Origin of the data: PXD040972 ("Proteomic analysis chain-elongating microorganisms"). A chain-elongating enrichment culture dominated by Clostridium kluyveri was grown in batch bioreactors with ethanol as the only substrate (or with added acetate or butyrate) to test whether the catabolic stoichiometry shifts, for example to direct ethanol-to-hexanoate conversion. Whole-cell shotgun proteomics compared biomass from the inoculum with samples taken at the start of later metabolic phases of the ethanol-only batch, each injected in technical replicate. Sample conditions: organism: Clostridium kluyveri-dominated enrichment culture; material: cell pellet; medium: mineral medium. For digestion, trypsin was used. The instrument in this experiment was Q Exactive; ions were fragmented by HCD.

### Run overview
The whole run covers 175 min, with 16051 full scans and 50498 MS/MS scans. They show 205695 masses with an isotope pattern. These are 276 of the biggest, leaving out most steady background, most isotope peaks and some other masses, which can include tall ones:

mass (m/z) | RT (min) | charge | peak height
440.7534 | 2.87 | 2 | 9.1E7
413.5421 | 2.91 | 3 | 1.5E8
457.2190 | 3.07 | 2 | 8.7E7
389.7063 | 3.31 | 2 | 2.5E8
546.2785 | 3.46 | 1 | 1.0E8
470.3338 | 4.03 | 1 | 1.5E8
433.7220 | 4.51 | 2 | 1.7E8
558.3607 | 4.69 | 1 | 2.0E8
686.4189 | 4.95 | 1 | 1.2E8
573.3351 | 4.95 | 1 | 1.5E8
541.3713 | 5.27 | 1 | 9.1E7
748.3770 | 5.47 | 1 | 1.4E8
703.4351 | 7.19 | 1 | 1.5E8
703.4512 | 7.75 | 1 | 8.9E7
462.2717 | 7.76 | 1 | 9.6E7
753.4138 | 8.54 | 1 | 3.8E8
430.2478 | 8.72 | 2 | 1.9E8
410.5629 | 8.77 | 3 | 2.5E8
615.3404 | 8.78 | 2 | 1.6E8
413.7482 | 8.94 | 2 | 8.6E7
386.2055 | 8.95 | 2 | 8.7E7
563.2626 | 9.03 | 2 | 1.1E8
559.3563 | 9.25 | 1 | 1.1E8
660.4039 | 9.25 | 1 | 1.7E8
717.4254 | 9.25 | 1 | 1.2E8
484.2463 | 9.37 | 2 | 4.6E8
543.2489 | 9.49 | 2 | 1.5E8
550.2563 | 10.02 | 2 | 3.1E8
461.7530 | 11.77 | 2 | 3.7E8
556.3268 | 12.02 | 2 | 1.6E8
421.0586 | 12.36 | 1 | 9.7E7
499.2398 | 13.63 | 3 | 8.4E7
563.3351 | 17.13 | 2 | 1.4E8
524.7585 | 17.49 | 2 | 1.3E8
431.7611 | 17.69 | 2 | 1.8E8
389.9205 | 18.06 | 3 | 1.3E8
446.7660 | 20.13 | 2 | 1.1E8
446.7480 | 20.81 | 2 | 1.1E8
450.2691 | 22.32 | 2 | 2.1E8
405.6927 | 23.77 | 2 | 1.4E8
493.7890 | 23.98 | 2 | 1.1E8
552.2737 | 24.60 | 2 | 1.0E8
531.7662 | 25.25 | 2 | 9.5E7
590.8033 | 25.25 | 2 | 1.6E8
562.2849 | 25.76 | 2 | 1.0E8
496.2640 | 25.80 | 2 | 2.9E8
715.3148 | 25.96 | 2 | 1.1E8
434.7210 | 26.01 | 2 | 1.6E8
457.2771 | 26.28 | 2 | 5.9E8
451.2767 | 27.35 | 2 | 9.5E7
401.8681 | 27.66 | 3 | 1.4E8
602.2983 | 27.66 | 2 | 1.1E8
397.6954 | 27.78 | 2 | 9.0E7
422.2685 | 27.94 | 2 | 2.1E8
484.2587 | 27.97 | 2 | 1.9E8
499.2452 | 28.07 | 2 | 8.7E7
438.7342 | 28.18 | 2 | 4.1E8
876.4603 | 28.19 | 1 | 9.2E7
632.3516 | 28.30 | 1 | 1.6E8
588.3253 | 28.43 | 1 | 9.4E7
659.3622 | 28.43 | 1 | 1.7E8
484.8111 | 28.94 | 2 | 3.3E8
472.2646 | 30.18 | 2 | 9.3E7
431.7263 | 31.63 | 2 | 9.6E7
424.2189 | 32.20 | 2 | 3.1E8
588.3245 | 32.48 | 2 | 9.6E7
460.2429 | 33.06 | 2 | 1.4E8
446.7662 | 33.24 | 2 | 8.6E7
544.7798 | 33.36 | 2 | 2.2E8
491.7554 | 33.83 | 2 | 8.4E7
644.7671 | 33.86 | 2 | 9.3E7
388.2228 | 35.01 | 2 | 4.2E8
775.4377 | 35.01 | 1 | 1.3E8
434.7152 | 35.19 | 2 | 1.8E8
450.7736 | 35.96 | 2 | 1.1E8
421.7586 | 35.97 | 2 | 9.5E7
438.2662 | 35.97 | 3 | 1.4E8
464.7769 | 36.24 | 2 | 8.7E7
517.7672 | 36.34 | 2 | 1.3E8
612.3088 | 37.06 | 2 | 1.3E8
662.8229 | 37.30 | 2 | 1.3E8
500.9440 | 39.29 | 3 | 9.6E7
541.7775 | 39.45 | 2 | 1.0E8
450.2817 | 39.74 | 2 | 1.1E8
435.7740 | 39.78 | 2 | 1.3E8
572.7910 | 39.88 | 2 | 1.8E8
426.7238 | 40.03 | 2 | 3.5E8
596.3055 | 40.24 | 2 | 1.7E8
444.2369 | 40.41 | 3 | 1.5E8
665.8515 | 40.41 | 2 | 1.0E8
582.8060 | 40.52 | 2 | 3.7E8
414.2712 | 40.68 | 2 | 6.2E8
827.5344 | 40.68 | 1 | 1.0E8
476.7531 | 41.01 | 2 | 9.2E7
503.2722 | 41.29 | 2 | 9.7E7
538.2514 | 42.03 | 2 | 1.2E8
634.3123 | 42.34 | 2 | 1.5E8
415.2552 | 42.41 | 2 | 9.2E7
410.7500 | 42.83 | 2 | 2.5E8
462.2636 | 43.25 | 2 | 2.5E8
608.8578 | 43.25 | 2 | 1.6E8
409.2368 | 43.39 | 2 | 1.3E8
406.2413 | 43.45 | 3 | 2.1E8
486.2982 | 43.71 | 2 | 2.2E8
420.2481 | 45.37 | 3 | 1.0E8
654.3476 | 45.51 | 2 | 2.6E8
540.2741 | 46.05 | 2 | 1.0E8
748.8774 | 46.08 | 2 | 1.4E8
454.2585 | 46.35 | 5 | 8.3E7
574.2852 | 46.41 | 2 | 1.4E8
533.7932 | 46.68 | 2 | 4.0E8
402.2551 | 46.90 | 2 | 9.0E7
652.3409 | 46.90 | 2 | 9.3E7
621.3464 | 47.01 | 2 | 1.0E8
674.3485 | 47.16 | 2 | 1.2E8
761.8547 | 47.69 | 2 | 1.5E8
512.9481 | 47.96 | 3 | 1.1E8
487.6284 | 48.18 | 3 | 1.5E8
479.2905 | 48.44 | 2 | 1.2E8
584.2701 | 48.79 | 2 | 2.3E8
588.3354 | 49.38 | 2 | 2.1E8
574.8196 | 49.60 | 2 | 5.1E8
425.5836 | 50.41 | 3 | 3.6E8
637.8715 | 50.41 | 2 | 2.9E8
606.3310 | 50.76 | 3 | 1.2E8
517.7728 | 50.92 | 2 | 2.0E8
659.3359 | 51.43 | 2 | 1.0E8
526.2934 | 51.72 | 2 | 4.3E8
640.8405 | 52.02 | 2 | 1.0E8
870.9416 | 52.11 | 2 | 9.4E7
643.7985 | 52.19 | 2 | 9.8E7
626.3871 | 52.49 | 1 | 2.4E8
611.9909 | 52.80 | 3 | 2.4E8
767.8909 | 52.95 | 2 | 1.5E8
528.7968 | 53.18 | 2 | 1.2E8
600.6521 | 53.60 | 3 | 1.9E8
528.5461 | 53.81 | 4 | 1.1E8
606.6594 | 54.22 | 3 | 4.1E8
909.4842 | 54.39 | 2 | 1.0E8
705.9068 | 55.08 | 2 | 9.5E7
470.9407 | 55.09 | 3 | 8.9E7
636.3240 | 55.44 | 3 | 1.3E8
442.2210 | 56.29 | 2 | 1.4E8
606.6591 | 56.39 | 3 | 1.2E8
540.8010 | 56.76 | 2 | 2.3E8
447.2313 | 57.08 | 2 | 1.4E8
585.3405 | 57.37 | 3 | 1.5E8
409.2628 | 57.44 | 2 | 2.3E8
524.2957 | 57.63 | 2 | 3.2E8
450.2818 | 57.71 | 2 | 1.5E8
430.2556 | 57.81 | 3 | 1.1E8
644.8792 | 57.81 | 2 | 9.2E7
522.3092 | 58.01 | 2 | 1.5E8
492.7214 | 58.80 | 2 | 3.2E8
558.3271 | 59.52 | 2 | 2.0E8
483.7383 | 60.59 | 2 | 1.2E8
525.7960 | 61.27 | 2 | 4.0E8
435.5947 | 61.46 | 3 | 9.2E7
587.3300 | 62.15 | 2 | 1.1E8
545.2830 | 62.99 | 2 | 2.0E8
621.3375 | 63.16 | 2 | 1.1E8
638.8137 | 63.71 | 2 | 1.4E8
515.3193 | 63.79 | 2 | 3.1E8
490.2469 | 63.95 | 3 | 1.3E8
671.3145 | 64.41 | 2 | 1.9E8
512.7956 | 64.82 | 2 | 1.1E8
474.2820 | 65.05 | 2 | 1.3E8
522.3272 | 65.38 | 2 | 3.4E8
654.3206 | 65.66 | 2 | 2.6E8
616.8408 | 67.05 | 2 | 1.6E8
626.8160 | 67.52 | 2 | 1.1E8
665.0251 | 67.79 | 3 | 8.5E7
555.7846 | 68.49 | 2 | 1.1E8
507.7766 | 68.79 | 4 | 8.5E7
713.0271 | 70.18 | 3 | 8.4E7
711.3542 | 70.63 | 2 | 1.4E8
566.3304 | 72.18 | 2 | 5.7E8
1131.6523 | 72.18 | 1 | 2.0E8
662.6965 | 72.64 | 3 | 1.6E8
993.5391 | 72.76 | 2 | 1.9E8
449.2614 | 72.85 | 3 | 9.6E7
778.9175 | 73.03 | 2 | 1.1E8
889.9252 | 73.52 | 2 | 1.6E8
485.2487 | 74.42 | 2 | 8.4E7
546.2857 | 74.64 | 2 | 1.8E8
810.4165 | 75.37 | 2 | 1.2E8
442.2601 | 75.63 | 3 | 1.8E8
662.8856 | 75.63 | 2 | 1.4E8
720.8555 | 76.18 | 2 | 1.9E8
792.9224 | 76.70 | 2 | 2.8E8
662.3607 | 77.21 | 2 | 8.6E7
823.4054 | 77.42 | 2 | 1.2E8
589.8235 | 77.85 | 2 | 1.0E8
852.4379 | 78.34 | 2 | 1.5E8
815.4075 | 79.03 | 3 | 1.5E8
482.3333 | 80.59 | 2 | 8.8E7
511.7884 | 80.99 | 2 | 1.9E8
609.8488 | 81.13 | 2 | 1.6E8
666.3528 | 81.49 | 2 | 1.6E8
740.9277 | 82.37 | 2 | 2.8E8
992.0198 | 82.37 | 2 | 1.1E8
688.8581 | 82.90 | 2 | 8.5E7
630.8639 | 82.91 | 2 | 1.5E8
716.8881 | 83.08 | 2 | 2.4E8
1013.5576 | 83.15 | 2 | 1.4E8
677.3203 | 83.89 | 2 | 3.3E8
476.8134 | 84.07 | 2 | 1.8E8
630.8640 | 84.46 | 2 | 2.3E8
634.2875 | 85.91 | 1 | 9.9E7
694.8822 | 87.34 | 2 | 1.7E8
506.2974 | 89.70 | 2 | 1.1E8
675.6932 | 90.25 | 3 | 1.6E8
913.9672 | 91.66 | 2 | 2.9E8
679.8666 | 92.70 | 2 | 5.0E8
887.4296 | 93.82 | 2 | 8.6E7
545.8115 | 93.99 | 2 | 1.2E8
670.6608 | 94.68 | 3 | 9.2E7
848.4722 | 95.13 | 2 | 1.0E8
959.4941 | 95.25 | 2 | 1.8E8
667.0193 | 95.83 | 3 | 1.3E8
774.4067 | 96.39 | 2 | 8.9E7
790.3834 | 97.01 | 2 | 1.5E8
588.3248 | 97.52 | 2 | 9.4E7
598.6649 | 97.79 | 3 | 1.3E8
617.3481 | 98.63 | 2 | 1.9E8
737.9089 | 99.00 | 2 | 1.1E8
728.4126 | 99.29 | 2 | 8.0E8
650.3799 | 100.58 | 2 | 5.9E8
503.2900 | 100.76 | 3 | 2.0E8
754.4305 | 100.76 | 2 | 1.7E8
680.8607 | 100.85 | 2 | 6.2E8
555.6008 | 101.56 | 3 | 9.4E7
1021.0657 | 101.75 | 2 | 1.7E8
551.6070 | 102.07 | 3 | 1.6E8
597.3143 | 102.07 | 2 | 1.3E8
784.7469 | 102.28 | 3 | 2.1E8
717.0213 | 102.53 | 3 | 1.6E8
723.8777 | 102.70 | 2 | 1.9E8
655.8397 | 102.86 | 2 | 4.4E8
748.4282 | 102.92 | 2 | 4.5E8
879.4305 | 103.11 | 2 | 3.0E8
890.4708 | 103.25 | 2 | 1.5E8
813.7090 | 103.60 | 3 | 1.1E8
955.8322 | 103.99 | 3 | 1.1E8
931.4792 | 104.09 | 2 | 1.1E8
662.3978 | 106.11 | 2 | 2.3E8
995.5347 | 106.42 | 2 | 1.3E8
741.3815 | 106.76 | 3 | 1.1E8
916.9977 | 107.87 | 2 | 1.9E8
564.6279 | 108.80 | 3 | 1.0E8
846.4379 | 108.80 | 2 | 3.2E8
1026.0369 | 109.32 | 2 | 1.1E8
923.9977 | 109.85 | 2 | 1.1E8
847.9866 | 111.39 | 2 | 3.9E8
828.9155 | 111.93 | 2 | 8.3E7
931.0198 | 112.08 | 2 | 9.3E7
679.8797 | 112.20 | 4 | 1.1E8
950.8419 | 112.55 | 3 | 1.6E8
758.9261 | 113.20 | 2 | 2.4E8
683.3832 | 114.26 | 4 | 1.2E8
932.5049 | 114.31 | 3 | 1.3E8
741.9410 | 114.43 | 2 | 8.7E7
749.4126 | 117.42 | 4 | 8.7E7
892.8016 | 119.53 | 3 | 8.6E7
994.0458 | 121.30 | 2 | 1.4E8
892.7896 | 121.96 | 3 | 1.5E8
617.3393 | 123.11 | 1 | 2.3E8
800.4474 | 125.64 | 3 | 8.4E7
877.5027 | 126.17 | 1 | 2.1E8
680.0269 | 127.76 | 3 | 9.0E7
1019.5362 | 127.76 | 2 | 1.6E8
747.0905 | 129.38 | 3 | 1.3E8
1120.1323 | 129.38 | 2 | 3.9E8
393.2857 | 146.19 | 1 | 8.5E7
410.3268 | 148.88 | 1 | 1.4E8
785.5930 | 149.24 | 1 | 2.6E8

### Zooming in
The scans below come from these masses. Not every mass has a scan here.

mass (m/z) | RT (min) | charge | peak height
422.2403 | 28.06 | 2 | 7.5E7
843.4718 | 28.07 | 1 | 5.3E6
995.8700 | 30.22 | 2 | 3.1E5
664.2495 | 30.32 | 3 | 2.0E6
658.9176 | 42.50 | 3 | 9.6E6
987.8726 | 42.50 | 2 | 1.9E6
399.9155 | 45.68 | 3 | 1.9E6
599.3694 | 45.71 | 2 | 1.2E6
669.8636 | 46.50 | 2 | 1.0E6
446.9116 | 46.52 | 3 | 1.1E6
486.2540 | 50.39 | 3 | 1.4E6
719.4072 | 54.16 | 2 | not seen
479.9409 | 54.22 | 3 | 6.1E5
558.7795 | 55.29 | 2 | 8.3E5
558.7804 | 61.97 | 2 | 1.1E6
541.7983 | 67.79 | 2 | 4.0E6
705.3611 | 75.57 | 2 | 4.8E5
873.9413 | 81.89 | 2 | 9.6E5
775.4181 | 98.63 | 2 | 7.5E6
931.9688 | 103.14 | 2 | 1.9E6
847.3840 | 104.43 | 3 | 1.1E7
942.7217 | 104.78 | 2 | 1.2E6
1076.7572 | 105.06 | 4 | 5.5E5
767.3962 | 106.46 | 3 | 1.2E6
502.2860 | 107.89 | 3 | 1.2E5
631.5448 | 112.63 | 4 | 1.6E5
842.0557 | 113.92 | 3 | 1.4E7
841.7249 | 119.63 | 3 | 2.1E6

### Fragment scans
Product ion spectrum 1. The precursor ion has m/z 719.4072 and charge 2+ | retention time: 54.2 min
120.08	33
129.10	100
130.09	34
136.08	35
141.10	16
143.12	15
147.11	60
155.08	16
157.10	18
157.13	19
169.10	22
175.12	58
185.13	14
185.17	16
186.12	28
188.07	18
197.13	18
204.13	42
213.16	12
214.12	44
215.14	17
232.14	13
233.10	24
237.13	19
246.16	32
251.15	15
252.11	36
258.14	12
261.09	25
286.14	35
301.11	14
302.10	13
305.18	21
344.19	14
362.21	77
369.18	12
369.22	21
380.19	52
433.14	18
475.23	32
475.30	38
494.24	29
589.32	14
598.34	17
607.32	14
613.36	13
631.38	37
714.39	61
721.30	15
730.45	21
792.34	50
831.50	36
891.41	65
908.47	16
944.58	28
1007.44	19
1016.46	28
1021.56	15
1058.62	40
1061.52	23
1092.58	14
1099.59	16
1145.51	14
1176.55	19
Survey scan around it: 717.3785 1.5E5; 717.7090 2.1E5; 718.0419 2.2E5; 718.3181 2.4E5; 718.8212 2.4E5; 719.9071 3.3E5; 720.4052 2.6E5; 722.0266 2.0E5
Identified fragments:
* 129.10 = y1-H2O
* 362.21 = y4
* 147.11 = y1
* 380.19 = b3
* 204.13 = y2
* 1058.62 = y11
* 631.38 = y7
* 831.50 = y9
* 130.09 = y1-NH3
* 494.24 = b4
* 944.58 = y10
* 186.12 = y2-H2O
* 305.18 = y3
* 730.45 = y8
* 598.34 = y12^2
* 215.14 = a2
* 607.32 = b5
* 589.32 = b5-H2O
* 344.19 = y4-H2O
* 258.14 = internal TVG
Putative IDs:
* ELHNLTVGVIGTGK (99%)

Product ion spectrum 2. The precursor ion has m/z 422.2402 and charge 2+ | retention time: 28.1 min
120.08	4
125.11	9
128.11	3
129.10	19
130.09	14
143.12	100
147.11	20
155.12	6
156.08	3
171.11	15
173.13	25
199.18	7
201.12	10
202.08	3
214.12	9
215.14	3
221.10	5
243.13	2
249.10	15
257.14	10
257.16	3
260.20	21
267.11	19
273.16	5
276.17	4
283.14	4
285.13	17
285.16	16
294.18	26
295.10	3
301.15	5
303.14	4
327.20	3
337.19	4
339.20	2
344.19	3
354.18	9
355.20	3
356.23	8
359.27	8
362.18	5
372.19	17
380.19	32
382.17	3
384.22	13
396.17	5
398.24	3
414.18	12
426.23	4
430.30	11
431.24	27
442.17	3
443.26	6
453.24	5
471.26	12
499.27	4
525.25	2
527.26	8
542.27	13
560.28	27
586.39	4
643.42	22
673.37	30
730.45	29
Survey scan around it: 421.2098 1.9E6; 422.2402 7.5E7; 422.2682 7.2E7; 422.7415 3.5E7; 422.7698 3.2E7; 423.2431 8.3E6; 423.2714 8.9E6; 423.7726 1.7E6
Identified fragments:
* 143.12 = a2
* 380.19 = internal IEH
* 673.37 = y5
* 431.24 = y3
* 560.28 = y4
* 294.18 = y2
* 147.11 = y1
* 129.10 = y1-H2O
* 171.11 = b2
* 130.09 = y1-NH3
* 542.27 = y4-H2O
* 414.18 = internal EHF
* 527.26 = internal IEHF
* 362.18 = internal IEH-H2O
* 396.17 = internal EHF-H2O
* 337.19 = y5^2
* 276.17 = y2-H2O
* 120.08 = imm(F)
Putative IDs:
* GLIEHFK (95%)
Likely interfering peptide: LSGGVAVIK, 2+, precursor 422.27. Ions: b2 201.12, y2 260.20, y3 359.27, y4 430.30, y6 586.39, y7 643.42, y8 730.45

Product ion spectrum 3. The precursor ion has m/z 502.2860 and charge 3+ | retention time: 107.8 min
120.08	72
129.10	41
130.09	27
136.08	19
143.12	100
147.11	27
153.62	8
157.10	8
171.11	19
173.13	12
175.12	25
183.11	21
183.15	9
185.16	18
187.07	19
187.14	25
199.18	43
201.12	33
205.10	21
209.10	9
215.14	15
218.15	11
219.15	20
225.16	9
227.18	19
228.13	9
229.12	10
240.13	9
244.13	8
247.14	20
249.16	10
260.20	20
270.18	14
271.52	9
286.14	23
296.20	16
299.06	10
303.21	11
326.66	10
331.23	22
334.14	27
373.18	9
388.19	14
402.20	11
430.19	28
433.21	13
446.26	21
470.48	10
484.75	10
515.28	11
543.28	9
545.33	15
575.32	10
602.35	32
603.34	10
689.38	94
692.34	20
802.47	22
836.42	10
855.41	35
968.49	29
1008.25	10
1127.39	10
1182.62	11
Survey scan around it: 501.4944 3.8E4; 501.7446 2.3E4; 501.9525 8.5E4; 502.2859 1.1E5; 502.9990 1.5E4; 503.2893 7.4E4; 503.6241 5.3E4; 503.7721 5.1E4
Identified fragments:
* 143.12 = a2
* 689.38 = y7
* 120.08 = imm(F)
* 129.10 = y1-H2O
* 602.35 = y6
* 130.09 = y1-NH3
* 334.14 = internal FGE
* 147.11 = y1
* 286.14 = internal GEV
* 331.23 = y3
* 802.47 = y8
* 446.26 = y4
* 260.20 = y2
* 171.11 = b2
* 545.33 = y5
* 270.18 = b3
* 433.21 = internal VFGE
* 244.13 = internal SGV
Putative IDs:
* GIVFGEVISGVDAIK via the M+1 peak (99%)

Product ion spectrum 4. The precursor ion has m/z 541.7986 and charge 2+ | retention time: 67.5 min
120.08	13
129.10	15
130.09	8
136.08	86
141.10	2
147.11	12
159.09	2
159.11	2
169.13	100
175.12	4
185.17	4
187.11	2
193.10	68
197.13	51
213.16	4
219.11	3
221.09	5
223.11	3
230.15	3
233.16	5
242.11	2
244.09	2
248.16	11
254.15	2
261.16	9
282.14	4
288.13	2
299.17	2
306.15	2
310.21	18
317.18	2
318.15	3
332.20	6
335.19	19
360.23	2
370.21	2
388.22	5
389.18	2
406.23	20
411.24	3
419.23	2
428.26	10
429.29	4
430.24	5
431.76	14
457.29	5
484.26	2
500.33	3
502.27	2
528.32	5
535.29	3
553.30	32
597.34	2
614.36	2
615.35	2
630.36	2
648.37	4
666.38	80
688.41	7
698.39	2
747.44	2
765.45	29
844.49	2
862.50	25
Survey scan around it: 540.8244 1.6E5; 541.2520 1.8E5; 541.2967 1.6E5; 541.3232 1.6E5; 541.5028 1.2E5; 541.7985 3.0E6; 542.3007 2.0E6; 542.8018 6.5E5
Identified fragments:
* 169.13 = internal PV-CO
* 136.08 = imm(Y)
* 666.38 = y6
* 193.10 = a2
* 197.13 = internal PV
* 553.30 = y5
* 765.45 = y7
* 862.50 = y8
* 406.23 = y4
* 335.19 = y3
* 310.21 = internal PVL
* 129.10 = y1-H2O
* 431.76 = y8^2
* 120.08 = imm(F)
* 147.11 = y1
* 248.16 = y2
* 261.16 = internal LF
* 130.09 = y1-NH3
* 332.20 = internal LFA
* 233.16 = internal LF-CO
* 388.22 = y4-H2O
* 221.09 = b2
* 528.32 = internal PVLFA
* 648.37 = y6-H2O
* 213.16 = internal VL
* 185.17 = internal VL-CO
* 318.15 = b3
* 535.29 = y5-H2O
* 219.11 = internal FA
* 230.15 = y2-H2O
* 317.18 = y3-H2O
* 360.23 = internal VLF
* 288.13 = internal FAS-H2O
* 615.35 = internal PVLFAS
* 419.23 = internal LFAS
* 844.49 = y8-H2O
* 306.15 = internal FAS
* 747.44 = y7-H2O
Putative IDs:
* GYPVLFASTK (99%)

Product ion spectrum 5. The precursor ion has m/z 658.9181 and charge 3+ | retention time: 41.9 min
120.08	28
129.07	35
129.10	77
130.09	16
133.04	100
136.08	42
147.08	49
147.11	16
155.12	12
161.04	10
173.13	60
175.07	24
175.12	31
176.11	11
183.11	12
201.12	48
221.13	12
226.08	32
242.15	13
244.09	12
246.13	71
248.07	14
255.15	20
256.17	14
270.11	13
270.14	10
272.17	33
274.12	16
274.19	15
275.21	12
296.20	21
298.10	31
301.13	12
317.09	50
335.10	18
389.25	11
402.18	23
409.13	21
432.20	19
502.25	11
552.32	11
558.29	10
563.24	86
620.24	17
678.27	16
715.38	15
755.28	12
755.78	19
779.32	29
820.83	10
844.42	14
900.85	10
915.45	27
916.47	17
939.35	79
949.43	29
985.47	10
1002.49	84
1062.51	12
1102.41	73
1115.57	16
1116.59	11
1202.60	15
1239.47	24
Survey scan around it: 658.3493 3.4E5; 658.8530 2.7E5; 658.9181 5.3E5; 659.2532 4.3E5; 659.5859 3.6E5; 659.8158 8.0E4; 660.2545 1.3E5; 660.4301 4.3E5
Identified fragments:
* 133.04 = imm(C(cam))
* 563.24 = y4
* 939.35 = y7
* 1102.41 = y8
* 317.09 = b3-H2O
* 147.08 = a2
* 136.08 = imm(Y)
* 272.17 = y2
* 175.12 = y1
* 779.32 = y6
* 1239.47 = y9
* 175.07 = b2
* 402.18 = internal C(cam)IQ
* 255.15 = y2-NH3
* 432.20 = y3
* 755.78 = y11-H2O^2 isotope
* 335.10 = b3
* 620.24 = y9^2
* 678.27 = y5
* 755.28 = y11-H2O^2
* 820.83 = y12^2
* 900.85 = y13^2
Putative IDs:
* SSC(cam)IQC(cam)HYC(cam)TDMC(cam)PR (99%)

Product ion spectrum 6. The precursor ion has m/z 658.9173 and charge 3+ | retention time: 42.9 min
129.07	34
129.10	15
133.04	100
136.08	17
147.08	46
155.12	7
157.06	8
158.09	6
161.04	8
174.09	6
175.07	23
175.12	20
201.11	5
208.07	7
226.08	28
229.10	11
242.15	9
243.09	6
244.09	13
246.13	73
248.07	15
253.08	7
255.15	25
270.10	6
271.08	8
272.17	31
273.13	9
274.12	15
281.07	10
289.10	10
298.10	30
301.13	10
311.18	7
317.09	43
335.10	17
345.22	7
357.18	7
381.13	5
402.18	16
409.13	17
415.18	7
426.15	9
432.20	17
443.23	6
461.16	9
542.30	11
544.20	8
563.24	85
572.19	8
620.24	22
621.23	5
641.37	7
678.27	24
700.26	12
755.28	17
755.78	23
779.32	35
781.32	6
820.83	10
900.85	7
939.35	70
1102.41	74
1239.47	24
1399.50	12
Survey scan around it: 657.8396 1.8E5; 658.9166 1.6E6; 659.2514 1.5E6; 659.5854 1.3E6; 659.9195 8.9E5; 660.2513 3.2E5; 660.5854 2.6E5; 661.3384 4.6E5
Same precursor as scan 5. Recurring here: scan 5's y5, y6, y7, y8, y9, y9^2, y12^2 and y13^2.
Identified fragments:
* 133.04 = imm(C(cam))
* 563.24 = y4
* 1102.41 = y8
* 246.13 = internal C(cam)I-CO
* 939.35 = y7
* 147.08 = a2
* 317.09 = b3-H2O
* 779.32 = y6
* 272.17 = y2
* 298.10 = internal C(cam)H
* 255.15 = y2-NH3
* 678.27 = y5
* 1239.47 = y9
* 175.07 = b2
* 755.78 = y11-NH3^2
* 620.24 = y9^2
* 175.12 = y1
* 335.10 = b3
* 432.20 = y3
* 755.28 = y11-H2O^2
* 136.08 = imm(Y)
* 402.18 = internal C(cam)IQ
* 248.07 = internal SC(cam)
* 274.12 = internal C(cam)I
* 1399.50 = y10
* 700.26 = y10^2
* 301.13 = internal HY
* 289.10 = internal QC(cam)
* 820.83 = y12^2
* 242.15 = internal IQ
* 461.16 = internal C(cam)HY
* 426.15 = internal QC(cam)H
* 273.13 = internal HY-CO
* 157.06 = b2-H2O
* 415.18 = y3-NH3
* 900.85 = y13^2
* 270.10 = internal C(cam)H-CO
* 158.09 = y1-NH3
Putative IDs:
* SSC(cam)IQC(cam)HYC(cam)TDMC(cam)PR (99%)

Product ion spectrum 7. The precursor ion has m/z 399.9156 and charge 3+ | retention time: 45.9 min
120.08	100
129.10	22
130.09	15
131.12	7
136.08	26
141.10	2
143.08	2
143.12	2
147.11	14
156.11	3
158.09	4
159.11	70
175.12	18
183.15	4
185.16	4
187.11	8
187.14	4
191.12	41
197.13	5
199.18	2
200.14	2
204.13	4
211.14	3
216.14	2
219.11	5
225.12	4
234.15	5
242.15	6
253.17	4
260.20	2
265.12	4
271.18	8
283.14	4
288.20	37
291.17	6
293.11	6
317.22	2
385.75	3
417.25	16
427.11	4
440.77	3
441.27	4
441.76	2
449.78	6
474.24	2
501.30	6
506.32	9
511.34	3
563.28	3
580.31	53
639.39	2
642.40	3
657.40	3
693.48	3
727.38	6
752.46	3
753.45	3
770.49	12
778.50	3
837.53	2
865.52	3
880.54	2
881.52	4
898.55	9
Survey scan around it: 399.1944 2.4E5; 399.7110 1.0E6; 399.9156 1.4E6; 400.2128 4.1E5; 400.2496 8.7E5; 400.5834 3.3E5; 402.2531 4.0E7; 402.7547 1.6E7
Identified fragments:
* 159.11 = a2
* 129.10 = y1-H2O
* 130.09 = y1-NH3
* 147.11 = y1
* 770.49 = y7
* 898.55 = y8
* 506.32 = y9^2
* 187.11 = b2
* 242.15 = y5-H2O^2
* 449.78 = y8^2
* 291.17 = y3
* 501.30 = y5
* 234.15 = y2
* 441.27 = y8-NH3^2
* 881.52 = y8-NH3
* 657.40 = y6
* 511.34 = internal IQLR
* 440.77 = y8-H2O^2
* 385.75 = y7^2
* 216.14 = y2-H2O
* 639.39 = y6-H2O
* 880.54 = y8-H2O
Putative IDs:
* SVIQLRPLGSK (99%)

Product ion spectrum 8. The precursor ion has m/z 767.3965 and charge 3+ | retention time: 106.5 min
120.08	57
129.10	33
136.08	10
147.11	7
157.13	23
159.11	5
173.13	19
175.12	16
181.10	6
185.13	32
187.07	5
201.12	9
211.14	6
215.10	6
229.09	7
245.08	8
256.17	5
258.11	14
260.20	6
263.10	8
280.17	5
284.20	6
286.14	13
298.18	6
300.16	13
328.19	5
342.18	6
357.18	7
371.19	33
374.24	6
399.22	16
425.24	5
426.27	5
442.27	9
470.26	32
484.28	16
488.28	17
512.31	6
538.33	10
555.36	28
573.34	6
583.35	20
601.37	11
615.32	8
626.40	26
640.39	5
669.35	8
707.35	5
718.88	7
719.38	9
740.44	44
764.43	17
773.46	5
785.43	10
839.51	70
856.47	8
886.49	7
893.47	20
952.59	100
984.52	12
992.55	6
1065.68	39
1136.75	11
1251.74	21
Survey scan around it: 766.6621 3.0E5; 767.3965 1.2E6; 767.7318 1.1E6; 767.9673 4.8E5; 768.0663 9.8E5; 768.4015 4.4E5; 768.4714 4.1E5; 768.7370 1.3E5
Identified fragments:
* 120.08 = imm(F)
* 129.10 = y1-H2O
* 626.40 = b6
* 893.47 = y7
* 173.13 = a2
* 764.43 = y6
* 488.28 = y4
* 601.37 = y5
* 136.08 = imm(Y)
* 201.12 = b2
* 147.11 = y1
* 298.18 = internal PTV
* 992.55 = y8
* 260.20 = y2
* 342.18 = internal LNN
* 374.24 = y3
* 773.46 = b7
* 426.27 = b4
* 280.17 = internal PTV-H2O
Putative IDs:
* SIKPTVFFDEGSVEYLNNLK (99%)

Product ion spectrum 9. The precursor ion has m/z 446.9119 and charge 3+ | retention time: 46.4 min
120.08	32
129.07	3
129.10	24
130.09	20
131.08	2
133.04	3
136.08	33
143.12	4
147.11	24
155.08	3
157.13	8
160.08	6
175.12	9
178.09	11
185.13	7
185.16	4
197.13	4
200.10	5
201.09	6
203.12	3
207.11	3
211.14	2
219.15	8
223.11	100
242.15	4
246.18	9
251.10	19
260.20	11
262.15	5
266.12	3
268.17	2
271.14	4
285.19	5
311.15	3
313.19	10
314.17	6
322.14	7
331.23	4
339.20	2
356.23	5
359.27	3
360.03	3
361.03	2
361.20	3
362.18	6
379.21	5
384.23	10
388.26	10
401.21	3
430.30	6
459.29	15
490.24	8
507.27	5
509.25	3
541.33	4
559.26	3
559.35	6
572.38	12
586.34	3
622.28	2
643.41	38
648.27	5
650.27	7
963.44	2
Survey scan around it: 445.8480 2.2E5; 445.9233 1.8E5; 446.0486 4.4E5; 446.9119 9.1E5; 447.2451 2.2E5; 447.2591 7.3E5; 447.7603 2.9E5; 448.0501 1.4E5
Identified fragments:
* 147.11 = y1
* 129.10 = y1-H2O
* 130.09 = y1-NH3
* 246.18 = y2
* 490.24 = b4-NH3
* 650.27 = b5-NH3
* 559.35 = y5
* 430.30 = y4
* 379.21 = b3
* 507.27 = b4
* 242.15 = b2
* 541.33 = y5-H2O
* 361.20 = b3-H2O
* 133.04 = imm(C(cam))
* 359.27 = y3
* 963.44 = b8-NH3
Putative IDs:
* QIHQC(cam)IEALVK (99%)

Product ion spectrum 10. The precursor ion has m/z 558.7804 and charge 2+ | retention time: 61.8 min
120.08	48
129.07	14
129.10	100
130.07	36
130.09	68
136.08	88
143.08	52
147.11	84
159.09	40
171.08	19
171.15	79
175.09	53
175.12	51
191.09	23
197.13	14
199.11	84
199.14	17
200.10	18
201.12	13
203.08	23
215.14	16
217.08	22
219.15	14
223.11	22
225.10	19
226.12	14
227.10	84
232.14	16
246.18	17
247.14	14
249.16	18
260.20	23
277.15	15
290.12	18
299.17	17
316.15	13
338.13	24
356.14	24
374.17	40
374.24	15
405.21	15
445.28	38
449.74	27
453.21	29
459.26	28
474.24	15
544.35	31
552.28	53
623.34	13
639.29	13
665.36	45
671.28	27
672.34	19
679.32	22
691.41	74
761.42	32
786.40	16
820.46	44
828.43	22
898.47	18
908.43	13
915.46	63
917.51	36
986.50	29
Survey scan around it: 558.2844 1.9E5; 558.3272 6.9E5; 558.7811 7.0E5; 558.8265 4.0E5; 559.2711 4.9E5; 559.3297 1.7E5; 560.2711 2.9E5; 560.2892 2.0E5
Identified fragments:
* 129.10 = y1-H2O
* 147.11 = y1
* 130.09 = y1-NH3
* 159.09 = imm(W)
* 761.42 = y6
* 449.74 = y7^2
* 671.28 = b6
* 356.14 = b3
* 338.13 = b3-H2O
* 191.09 = a2
* 260.20 = y2
* 898.47 = y7
Putative IDs:
* SMHSLDWLK (50%)
* SMHSLDWIK (50%)
Likely interfering peptide: MASYIFTER, 2+, precursor 559.27. Ions: y1 175.12, b2 203.08, b3 290.12, y3 405.21, y4 552.28, y5 665.36, y6 828.43, y7 915.46, y8 986.50

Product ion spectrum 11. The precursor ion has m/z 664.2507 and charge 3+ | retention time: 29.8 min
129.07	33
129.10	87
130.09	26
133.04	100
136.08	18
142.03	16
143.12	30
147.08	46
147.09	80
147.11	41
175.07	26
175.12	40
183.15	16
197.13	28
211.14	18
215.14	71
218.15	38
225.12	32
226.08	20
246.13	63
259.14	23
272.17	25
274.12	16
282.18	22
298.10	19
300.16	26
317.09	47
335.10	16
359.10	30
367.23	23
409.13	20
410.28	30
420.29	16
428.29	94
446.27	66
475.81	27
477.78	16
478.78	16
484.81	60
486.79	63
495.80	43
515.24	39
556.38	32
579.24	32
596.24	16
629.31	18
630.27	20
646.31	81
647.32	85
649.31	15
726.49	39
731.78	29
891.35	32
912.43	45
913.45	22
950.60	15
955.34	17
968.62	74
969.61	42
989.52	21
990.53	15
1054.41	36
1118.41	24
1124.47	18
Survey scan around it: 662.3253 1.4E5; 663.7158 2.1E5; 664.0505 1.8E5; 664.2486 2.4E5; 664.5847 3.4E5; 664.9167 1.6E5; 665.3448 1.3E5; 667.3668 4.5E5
Compared with scan 5, the neutral mass is about 16.00 Da heavier. Recurring here: scan 5's b2, b3, y1 and y2. Moved by the same mass: that scan's y4 to 579.24, y7 to 955.34, y8 to 1118.41.
Identified fragments:
* 133.04 = imm(C(cam))
* 317.09 = b3-H2O
* 147.08 = a2
* 175.12 = y1
* 515.24 = y4-CH4SO
* 1054.41 = y8-CH4SO
* 579.24 = y4
* 891.35 = y7-CH4SO
* 175.07 = b2
* 272.17 = y2
* 1118.41 = y8
* 630.27 = y5-CH4SO
* 136.08 = imm(Y)
* 955.34 = y7
* 335.10 = b3
Putative IDs:
* SSC(cam)IQC(cam)HYC(cam)TDM(ox)C(cam)PR (90%)

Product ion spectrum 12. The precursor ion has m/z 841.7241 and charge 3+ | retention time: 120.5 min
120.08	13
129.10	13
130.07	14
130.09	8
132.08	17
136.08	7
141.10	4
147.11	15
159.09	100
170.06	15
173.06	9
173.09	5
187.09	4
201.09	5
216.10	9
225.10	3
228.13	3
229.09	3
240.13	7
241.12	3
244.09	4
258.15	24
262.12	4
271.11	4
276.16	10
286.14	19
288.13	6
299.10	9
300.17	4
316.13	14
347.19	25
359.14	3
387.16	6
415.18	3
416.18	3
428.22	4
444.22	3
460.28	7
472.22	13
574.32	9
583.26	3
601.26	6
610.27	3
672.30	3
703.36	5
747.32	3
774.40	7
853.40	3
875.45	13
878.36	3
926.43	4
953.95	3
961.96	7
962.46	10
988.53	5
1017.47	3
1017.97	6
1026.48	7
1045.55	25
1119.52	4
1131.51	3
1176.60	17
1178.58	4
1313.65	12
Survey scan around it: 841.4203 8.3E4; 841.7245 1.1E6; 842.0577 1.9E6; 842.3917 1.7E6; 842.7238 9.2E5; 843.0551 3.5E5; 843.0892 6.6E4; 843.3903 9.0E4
Identified fragments:
* 159.09 = imm(W)
* 347.19 = y3
* 1045.55 = y10
* 258.15 = a3
* 286.14 = b3
* 1176.60 = y11
* 147.11 = y1
* 316.13 = internal WE
* 875.45 = y8
* 120.08 = imm(F)
* 472.22 = b4
* 129.10 = y1-H2O
* 1313.65 = y12
* 276.16 = y2
* 962.46 = y17^2 isotope
* 574.32 = y5
* 173.06 = b2
* 130.09 = y1-NH3
* 460.28 = y4
* 774.40 = y7
* 961.96 = y17^2
* 136.08 = imm(Y)
* 1026.48 = y18^2
* 601.26 = b5
* 387.16 = internal WEA
* 288.13 = internal WE-CO
* 1017.97 = y18-NH3^2
* 201.09 = internal EA
* 173.09 = internal TA
* 988.53 = y9
* 703.36 = y6
* 300.17 = internal LW
* 926.43 = y16^2
* 262.12 = internal FN
* 428.22 = internal AENI
* 244.09 = internal EN
* 1119.52 = y19^2
* 416.18 = internal TAEN
* 1017.47 = y18-H2O^2
* 583.26 = b5-H2O
* 228.13 = internal NI
* 229.09 = internal NN
* 415.18 = internal NYH
* 444.22 = a4
* 672.30 = b6
Putative IDs:
* DGLWEAFNNYHMGITAENIAEK (99%)

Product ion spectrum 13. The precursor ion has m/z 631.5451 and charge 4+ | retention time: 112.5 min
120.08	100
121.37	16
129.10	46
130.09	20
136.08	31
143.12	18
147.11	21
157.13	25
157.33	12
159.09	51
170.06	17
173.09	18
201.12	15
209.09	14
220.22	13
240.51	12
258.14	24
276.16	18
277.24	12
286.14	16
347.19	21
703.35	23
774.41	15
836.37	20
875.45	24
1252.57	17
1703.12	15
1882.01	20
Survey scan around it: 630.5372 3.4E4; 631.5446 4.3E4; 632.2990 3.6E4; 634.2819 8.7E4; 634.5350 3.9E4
The same neutral mass as scan 12, at another charge, but 8 min earlier. Shared peaks include scan 12's b3, y1, y2, y3, y6, y7 and y8.
Identified fragments:
* 120.08 = imm(F)
* 159.09 = imm(W)
* 129.10 = y1-H2O
* 136.08 = imm(Y)
* 875.45 = y8
* 258.14 = a3
* 703.35 = y6
* 347.19 = y3
* 147.11 = y1
* 130.09 = y1-NH3
* 173.09 = internal TA
* 276.16 = y2
* 286.14 = b3
* 774.41 = y7
Putative IDs:
* DGLWEAFNNYHMGITAENIAEK (90%)

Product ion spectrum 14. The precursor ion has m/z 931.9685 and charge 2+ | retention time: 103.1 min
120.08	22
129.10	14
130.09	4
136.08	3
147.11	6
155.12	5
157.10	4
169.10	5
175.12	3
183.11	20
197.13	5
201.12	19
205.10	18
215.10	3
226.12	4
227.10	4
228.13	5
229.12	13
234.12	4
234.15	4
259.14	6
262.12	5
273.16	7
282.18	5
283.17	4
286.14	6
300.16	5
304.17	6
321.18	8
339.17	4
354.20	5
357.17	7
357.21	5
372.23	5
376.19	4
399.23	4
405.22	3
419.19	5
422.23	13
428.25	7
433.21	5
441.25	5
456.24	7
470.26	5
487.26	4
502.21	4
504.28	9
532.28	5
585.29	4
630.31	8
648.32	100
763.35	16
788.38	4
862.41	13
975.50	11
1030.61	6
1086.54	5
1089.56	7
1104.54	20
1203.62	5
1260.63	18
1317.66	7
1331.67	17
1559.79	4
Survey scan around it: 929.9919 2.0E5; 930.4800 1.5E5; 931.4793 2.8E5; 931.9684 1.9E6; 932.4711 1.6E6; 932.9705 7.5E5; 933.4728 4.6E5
Identified fragments:
* 648.32 = y6
* 120.08 = imm(F)
* 1104.54 = y10
* 201.12 = internal N(deam)L-CO
* 1260.63 = y12
* 205.10 = b2
* 1331.67 = y13
* 763.35 = y7
* 129.10 = y1-H2O
* 862.41 = y8
* 229.12 = internal N(deam)L
* 422.23 = y4
* 975.50 = y9
* 504.28 = a5
* 321.18 = y3
* 630.31 = y6-H2O
* 147.11 = y1
* 286.14 = internal GVE
* 304.17 = b3
* 1203.62 = y11
* 228.13 = internal AGV
* 532.28 = b5
* 419.19 = b4
* 1086.54 = y10-H2O
* 300.16 = internal N(deam)LA
* 227.10 = internal PE
* 130.09 = y1-NH3
* 157.10 = internal GV
* 399.23 = internal VN(deam)LA
* 234.15 = y2
* 502.21 = internal PETSS
* 1559.79 = y15
* 215.10 = internal VN(deam)
Putative IDs:
* FGVN(deam)LAGVEIVDPETSSK (99%)

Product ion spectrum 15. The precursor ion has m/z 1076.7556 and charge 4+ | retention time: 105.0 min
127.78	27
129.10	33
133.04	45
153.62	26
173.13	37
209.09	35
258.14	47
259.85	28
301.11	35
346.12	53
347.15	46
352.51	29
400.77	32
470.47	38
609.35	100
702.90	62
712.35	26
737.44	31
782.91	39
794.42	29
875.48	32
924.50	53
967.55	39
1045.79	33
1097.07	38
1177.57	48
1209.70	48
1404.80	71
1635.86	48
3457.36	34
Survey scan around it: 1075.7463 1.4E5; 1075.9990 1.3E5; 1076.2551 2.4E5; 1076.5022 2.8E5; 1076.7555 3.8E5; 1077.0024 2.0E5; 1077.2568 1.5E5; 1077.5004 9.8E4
Identified fragments:
* 609.35 = y5
* 1404.80 = y13
* 702.90 = y13^2
* 924.50 = y17^2
* 346.12 = internal C(cam)GQ
* 1635.86 = y15
* 258.14 = b3
* 133.04 = imm(C(cam))
* 782.91 = y14^2
* 1097.07 = y20^2
* 173.13 = a2
* 737.44 = y6
Putative IDs:
* TVGIENNPC(cam)FDNSNC(cam)LLC(cam)GQC(cam)VIAC(cam)PVGALTEKPHISR via the M+3 peak (20%)
* TVGIEN(deam)NPC(cam)FDNSNC(cam)LLC(cam)GQC(cam)VIAC(cam)PVGALTEKPHISR via the M+2 peak (10%)
* TVGIENNPC(cam)FDNSN(deam)C(cam)LLC(cam)GQC(cam)VIAC(cam)PVGALTEKPHISR via the M+2 peak (10%)
* TVGIENNPC(cam)FDN(deam)SNC(cam)LLC(cam)GQC(cam)VIAC(cam)PVGALTEKPHISR via the M+2 peak (10%)

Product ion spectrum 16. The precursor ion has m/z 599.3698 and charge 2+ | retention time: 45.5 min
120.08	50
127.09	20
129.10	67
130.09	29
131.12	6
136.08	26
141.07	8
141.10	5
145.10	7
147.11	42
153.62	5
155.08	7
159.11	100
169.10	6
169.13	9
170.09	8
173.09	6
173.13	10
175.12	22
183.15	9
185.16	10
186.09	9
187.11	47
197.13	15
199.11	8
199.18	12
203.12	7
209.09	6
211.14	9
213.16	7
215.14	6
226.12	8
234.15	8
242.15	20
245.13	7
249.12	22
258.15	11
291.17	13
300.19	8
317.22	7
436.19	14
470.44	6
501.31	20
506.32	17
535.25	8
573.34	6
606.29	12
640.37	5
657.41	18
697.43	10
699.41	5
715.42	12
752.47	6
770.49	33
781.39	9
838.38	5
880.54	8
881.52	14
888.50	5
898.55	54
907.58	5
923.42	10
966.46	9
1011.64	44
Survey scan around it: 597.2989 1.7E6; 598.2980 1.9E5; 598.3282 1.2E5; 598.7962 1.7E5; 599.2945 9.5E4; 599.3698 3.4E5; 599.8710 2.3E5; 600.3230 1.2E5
The same neutral mass as scan 7, at another charge and at about the same time. The peaks in common include that scan's y1, y2, y3, y5, y6, y7, y8 and y9^2.
Identified fragments:
* 159.11 = a2
* 129.10 = y1-H2O
* 898.55 = y8
* 187.11 = b2
* 1011.64 = y9
* 147.11 = y1
* 770.49 = y7
* 130.09 = y1-NH3
* 242.15 = y5-H2O^2
* 501.31 = y5
* 657.41 = y6
* 506.32 = y9^2
* 881.52 = y8-NH3
* 291.17 = y3
* 258.15 = internal LGS
* 185.16 = internal VI-CO
* 697.43 = b6
* 183.15 = internal PL-CO
* 211.14 = internal PL
* 300.19 = b3
* 880.54 = y8-H2O
* 234.15 = y2
* 213.16 = internal VI
* 752.47 = y7-H2O
* 169.10 = b2-H2O
* 640.37 = y6-NH3
* 907.58 = b8
Putative IDs:
* SVIQLRPLGSK (99%)

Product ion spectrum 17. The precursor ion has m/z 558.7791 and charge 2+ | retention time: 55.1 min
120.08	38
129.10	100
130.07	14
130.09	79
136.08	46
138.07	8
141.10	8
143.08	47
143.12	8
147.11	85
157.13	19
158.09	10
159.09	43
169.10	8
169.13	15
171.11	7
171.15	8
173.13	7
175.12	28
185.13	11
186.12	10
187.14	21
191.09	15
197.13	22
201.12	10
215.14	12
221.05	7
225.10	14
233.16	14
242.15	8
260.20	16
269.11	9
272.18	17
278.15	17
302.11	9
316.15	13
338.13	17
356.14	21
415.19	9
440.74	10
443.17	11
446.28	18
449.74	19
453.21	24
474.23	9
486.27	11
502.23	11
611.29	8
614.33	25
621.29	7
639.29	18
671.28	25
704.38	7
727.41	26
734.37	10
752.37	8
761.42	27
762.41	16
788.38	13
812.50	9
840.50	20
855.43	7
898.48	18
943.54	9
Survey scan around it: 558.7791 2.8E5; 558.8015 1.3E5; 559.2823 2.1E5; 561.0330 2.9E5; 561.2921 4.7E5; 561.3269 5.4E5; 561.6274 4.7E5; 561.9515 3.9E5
Identified fragments:
* 129.10 = y1-H2O
* 147.11 = y1
* 130.09 = y1-NH3
* 159.09 = imm(W)
* 761.42 = y6
* 671.28 = b6
* 453.21 = internal HSLD
* 356.14 = b3
* 449.74 = y7^2
* 446.28 = y3
* 898.48 = y7
* 338.13 = b3-H2O
* 260.20 = y2
* 191.09 = a2
* 316.15 = internal SLD
* 443.17 = b4
* 502.23 = internal SLDW
* 440.74 = y7-H2O^2
Putative IDs:
* SMHSLDWLK (50%)
* SMHSLDWIK (50%)

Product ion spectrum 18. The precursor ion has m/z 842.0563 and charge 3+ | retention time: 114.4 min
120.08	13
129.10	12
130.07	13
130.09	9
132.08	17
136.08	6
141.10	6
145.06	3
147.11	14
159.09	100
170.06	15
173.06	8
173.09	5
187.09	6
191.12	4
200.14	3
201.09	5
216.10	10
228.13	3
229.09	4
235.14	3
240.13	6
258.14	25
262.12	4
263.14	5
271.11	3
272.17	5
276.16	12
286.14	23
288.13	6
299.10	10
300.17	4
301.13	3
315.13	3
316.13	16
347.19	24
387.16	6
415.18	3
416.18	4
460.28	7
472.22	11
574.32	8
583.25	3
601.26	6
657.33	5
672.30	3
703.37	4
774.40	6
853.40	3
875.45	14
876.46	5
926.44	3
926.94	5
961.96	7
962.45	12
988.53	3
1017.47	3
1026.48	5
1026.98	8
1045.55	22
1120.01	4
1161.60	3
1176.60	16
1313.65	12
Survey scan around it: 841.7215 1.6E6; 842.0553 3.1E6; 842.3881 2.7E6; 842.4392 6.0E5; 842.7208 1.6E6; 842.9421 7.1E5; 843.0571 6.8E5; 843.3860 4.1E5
Against scan 13, the neutral mass is about 1.00 Da heavier. The peaks in common include scan 13's b3, y1, y2, y3, y7 and y8.
Identified fragments:
* 159.09 = imm(W)
* 258.14 = a3
* 347.19 = y3
* 286.14 = b3
* 1045.55 = y10
* 1176.60 = y11
* 316.13 = internal WE
* 147.11 = y1
* 875.45 = y8
* 120.08 = imm(F)
* 1313.65 = y12
* 129.10 = y1-H2O
* 276.16 = y2
* 962.45 = y17^2
* 472.22 = b4
* 130.09 = y1-NH3
* 574.32 = y5
* 173.06 = b2
* 1026.98 = y18^2
* 460.28 = y4
* 774.40 = y7
* 601.26 = b5
* 136.08 = imm(Y)
* 288.13 = internal WE-CO
* 387.16 = internal WEA
* 201.09 = internal EA
* 926.94 = y16^2
* 272.17 = internal LW-CO
* 657.33 = y12^2
* 173.09 = internal TA
* 300.17 = internal LW
* 1120.01 = y19^2
* 416.18 = internal TAEN
* 145.06 = a2
* 301.13 = internal YH
* 853.40 = y15^2
* 228.13 = internal NI
* 988.53 = y9
* 583.25 = b5-H2O
* 672.30 = b6
* 315.13 = internal AEN
* 200.14 = internal NI-CO
Putative IDs:
* DGLWEAFN(deam)NYHMGITAENIAEK (50%)
* DGLWEAFNN(deam)YHMGITAENIAEK (40%)
* DGLWEAFNNYHMGITAENIAEK via the M+1 peak (5%)

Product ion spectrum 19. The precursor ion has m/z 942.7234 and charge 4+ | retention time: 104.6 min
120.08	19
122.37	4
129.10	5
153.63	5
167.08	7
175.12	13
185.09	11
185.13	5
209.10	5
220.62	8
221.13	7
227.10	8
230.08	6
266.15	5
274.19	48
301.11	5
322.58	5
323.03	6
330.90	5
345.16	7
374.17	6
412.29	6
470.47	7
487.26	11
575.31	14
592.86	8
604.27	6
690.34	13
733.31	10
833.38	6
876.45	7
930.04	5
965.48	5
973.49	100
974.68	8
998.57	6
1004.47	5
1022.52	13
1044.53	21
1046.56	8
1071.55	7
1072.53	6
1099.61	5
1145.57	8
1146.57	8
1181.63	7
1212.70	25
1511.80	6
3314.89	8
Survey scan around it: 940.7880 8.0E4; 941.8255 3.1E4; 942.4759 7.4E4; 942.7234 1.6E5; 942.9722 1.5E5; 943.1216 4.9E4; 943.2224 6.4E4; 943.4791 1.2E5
Identified fragments:
* 973.49 = y9
* 274.19 = y2
* 1212.70 = b12
* 1044.53 = y10
* 120.08 = imm(F)
* 575.31 = y5
* 690.34 = y6
* 1022.52 = b19^2
* 175.12 = y1
* 487.26 = y9^2
* 185.09 = internal PS
* 733.31 = internal PEFTEE
* 227.10 = internal PE
* 1146.57 = y11 isotope
* 1145.57 = y11
* 167.08 = internal PS-H2O
* 876.45 = y8
* 230.08 = internal ND
* 412.29 = b4
* 374.17 = internal PEF
* 998.57 = b10
* 1099.61 = b11
* 301.11 = internal NAD
Putative IDs:
* KGILNADKASTIPEFTEEVTFNDTTAPSVDSVDVR via the M+1 peak (85%)

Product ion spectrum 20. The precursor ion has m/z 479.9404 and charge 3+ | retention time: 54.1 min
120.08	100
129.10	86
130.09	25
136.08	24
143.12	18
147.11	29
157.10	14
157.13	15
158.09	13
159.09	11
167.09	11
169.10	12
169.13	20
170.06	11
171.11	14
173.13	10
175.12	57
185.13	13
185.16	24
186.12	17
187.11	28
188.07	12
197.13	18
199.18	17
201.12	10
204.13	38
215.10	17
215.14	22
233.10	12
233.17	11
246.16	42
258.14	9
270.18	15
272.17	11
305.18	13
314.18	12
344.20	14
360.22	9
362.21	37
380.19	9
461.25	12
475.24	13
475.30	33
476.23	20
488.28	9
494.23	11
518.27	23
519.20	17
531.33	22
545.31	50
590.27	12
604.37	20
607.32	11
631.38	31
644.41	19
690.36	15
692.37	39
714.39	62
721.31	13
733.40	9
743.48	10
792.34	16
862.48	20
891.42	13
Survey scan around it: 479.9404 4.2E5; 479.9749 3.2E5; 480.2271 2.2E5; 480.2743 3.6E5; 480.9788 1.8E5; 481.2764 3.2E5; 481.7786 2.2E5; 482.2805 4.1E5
Same neutral mass as scan 1, at another charge and at about the same time. The peaks in common include that scan's b3, b4, b5, y1, y2, y3, y4 and y7.
Identified fragments:
* 129.10 = y1-H2O
* 204.13 = y2
* 362.21 = y4
* 475.30 = y5
* 631.38 = y7
* 147.11 = y1
* 187.11 = y2-NH3
* 130.09 = y1-NH3
* 215.14 = a2
* 476.23 = b4-H2O
* 186.12 = y2-H2O
* 270.18 = internal GVI
* 690.36 = b6-H2O
* 344.20 = y4-H2O
* 305.18 = y3
* 607.32 = b5
* 494.23 = b4
* 380.19 = b3
* 258.14 = internal TVG
Putative IDs:
* ELHNLTVGVIGTGK (99%)

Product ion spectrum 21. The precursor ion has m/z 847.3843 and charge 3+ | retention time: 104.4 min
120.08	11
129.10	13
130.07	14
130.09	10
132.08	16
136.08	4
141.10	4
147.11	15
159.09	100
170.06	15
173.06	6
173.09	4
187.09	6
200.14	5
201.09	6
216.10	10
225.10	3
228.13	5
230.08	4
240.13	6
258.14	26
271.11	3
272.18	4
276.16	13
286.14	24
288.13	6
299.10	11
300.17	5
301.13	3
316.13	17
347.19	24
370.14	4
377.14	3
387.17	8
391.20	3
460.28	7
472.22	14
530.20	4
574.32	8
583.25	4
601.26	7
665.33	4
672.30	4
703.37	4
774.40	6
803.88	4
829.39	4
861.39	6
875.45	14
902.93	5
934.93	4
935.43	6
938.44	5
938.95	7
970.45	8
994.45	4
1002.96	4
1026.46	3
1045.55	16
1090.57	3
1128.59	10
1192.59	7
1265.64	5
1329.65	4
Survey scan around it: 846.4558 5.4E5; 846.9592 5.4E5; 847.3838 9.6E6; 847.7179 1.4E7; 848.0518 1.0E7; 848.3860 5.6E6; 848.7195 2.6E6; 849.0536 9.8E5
Against scan 13, this peptide measures about 16.98 Da heavier. Recurring here: scan 13's b3, y1, y2, y3, y6, y7 and y8.
Identified fragments:
* 159.09 = imm(W)
* 258.14 = a3
* 286.14 = b3
* 347.19 = y3
* 316.13 = internal WE
* 1045.55 = y10
* 147.11 = y1
* 875.45 = y8
* 472.22 = b4
* 129.10 = y1-H2O
* 276.16 = y2
* 120.08 = imm(F)
* 1128.59 = y11-CH4SO
* 130.09 = y1-NH3
* 387.17 = internal WEA
* 574.32 = y5
* 970.45 = y17^2
* 460.28 = y4
* 938.95 = y17-CH4SO^2 isotope
* 1192.59 = y11
* 601.26 = b5
* 173.06 = b2
* 774.40 = y7
* 861.39 = y15^2
* 935.43 = y16^2 isotope
* 288.13 = internal WE-CO
* 201.09 = internal EA
* 200.14 = internal NI-CO
* 938.44 = y17-CH4SO^2
* 300.17 = internal LW
* 1265.64 = y12-CH4SO
* 902.93 = y16-CH4SO^2
* 228.13 = internal NI
* 934.93 = y16^2
* 665.33 = y12^2
* 173.09 = internal TA
* 829.39 = y15-CH4SO^2
* 803.88 = y14^2
* 272.18 = internal LW-CO
* 230.08 = internal N(deam)N
* 703.37 = y6
* 583.25 = b5-H2O
* 1329.65 = y12
* 136.08 = imm(Y)
* 530.20 = internal N(deam)NYH
* 672.30 = b6
* 1026.46 = y18-NH3^2
* 301.13 = internal YH
* 377.14 = internal FN(deam)N
Putative IDs:
* DGLWEAFN(deam)NYHM(ox)GITAENIAEK (80%)
* DGLWEAFNN(deam)YHM(ox)GITAENIAEK (15%)

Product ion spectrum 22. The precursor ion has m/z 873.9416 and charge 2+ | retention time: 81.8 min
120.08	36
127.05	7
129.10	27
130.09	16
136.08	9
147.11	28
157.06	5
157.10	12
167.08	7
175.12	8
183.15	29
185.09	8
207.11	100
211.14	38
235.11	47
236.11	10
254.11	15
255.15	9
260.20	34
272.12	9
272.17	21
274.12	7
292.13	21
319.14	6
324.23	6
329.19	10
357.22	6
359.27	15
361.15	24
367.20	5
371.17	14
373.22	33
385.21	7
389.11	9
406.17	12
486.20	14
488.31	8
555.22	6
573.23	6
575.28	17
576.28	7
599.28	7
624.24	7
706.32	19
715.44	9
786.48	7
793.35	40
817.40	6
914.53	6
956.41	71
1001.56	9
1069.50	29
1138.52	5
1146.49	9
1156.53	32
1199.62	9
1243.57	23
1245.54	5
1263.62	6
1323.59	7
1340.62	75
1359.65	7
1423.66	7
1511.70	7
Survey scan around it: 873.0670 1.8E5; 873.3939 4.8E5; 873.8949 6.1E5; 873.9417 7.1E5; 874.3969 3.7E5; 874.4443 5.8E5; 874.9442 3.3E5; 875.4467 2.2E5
Identified fragments:
* 211.14 = b2
* 260.20 = y2
* 183.15 = a2
* 147.11 = y1
* 129.10 = y1-H2O
* 130.09 = y1-NH3
* 359.27 = y3
* 486.20 = internal PLC(cam)D
* 371.17 = internal PLC(cam)
* 1001.56 = y9
* 1146.49 = b10
* 715.44 = y6
* 488.31 = y4
* 786.48 = y7
* 1359.65 = y12-CH4SO
* 1423.66 = y12
* 599.28 = b5
* 324.23 = b3
* 914.53 = y8
* 817.40 = y14^2
* 1263.62 = y11
Putative IDs:
* LPLC(cam)DM(ox)SQANLEVLK (99%)

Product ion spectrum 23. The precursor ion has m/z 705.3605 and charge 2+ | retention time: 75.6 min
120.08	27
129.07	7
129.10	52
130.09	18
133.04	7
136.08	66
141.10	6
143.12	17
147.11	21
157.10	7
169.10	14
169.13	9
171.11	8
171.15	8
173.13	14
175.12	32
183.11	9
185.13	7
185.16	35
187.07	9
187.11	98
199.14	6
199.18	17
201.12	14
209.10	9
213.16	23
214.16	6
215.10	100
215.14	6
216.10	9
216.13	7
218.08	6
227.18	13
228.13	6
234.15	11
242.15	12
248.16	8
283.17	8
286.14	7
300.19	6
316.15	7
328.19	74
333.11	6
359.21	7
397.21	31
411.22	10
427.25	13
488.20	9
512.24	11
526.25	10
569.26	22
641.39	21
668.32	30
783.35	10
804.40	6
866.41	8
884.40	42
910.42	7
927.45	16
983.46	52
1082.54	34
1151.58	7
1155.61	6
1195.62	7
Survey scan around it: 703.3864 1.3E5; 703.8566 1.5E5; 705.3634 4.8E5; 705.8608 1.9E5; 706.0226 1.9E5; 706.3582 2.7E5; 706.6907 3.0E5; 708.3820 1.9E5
Identified fragments:
* 215.10 = b2
* 187.11 = a2
* 328.19 = b3
* 136.08 = imm(Y)
* 983.46 = y9
* 129.10 = y1-H2O
* 884.40 = y8
* 185.16 = internal VI-CO
* 1082.54 = y10
* 397.21 = y3
* 668.32 = y6
* 213.16 = internal VI
* 569.26 = y5
* 147.11 = y1
* 130.09 = y1-NH3
* 201.12 = internal VT
* 173.13 = internal VT-CO
* 427.25 = b4
* 512.24 = y4
* 234.15 = y2
* 183.11 = internal VT-H2O
* 171.15 = internal VV-CO
* 316.15 = internal VTD
* 157.10 = internal VG
* 216.13 = y2-H2O
* 1195.62 = y11
* 199.14 = internal VV
* 300.19 = a3
Putative IDs:
* DVIVVTDVGDYSK (99%)

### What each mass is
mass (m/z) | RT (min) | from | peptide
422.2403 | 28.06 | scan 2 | GLIEHFK
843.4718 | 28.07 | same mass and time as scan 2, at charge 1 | GLIEHFK
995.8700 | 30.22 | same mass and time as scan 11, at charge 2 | SSC(cam)IQC(cam)HYC(cam)TDM(ox)C(cam)PR
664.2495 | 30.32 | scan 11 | SSC(cam)IQC(cam)HYC(cam)TDM(ox)C(cam)PR
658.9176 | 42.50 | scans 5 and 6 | SSC(cam)IQC(cam)HYC(cam)TDMC(cam)PR
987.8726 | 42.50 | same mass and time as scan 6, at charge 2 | SSC(cam)IQC(cam)HYC(cam)TDMC(cam)PR
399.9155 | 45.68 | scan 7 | SVIQLRPLGSK
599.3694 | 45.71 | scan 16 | SVIQLRPLGSK
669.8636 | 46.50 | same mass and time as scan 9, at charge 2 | QIHQC(cam)IEALVK
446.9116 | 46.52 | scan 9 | QIHQC(cam)IEALVK
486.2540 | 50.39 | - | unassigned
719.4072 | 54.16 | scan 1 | ELHNLTVGVIGTGK
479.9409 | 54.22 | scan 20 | ELHNLTVGVIGTGK
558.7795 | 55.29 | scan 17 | SMHSLDWLK (I or L uncertain)
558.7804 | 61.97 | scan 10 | SMHSLDWLK (I or L uncertain)
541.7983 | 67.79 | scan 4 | GYPVLFASTK
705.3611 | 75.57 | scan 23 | DVIVVTDVGDYSK
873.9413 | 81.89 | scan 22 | LPLC(cam)DM(ox)SQANLEVLK
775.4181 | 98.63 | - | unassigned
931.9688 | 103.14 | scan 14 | FGVN(deam)LAGVEIVDPETSSK
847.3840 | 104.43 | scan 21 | DGLWEAFN(deam)NYHM(ox)GITAENIAEK (site uncertain)
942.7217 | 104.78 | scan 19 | KGILNADKASTIPEFTEEVTFNDTTAPSVDSVDVR via the M+1 peak
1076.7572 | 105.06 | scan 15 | TVGIENNPC(cam)FDNSNC(cam)LLC(cam)GQC(cam)VIAC(cam)PVGALTEKPHISR via the M+3 peak (only a guess)
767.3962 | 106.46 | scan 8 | SIKPTVFFDEGSVEYLNNLK
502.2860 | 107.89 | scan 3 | GIVFGEVISGVDAIK via the M+1 peak
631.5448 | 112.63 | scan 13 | DGLWEAFNNYHMGITAENIAEK
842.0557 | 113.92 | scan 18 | DGLWEAFN(deam)NYHMGITAENIAEK (modification uncertain)
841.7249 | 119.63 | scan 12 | DGLWEAFNNYHMGITAENIAEK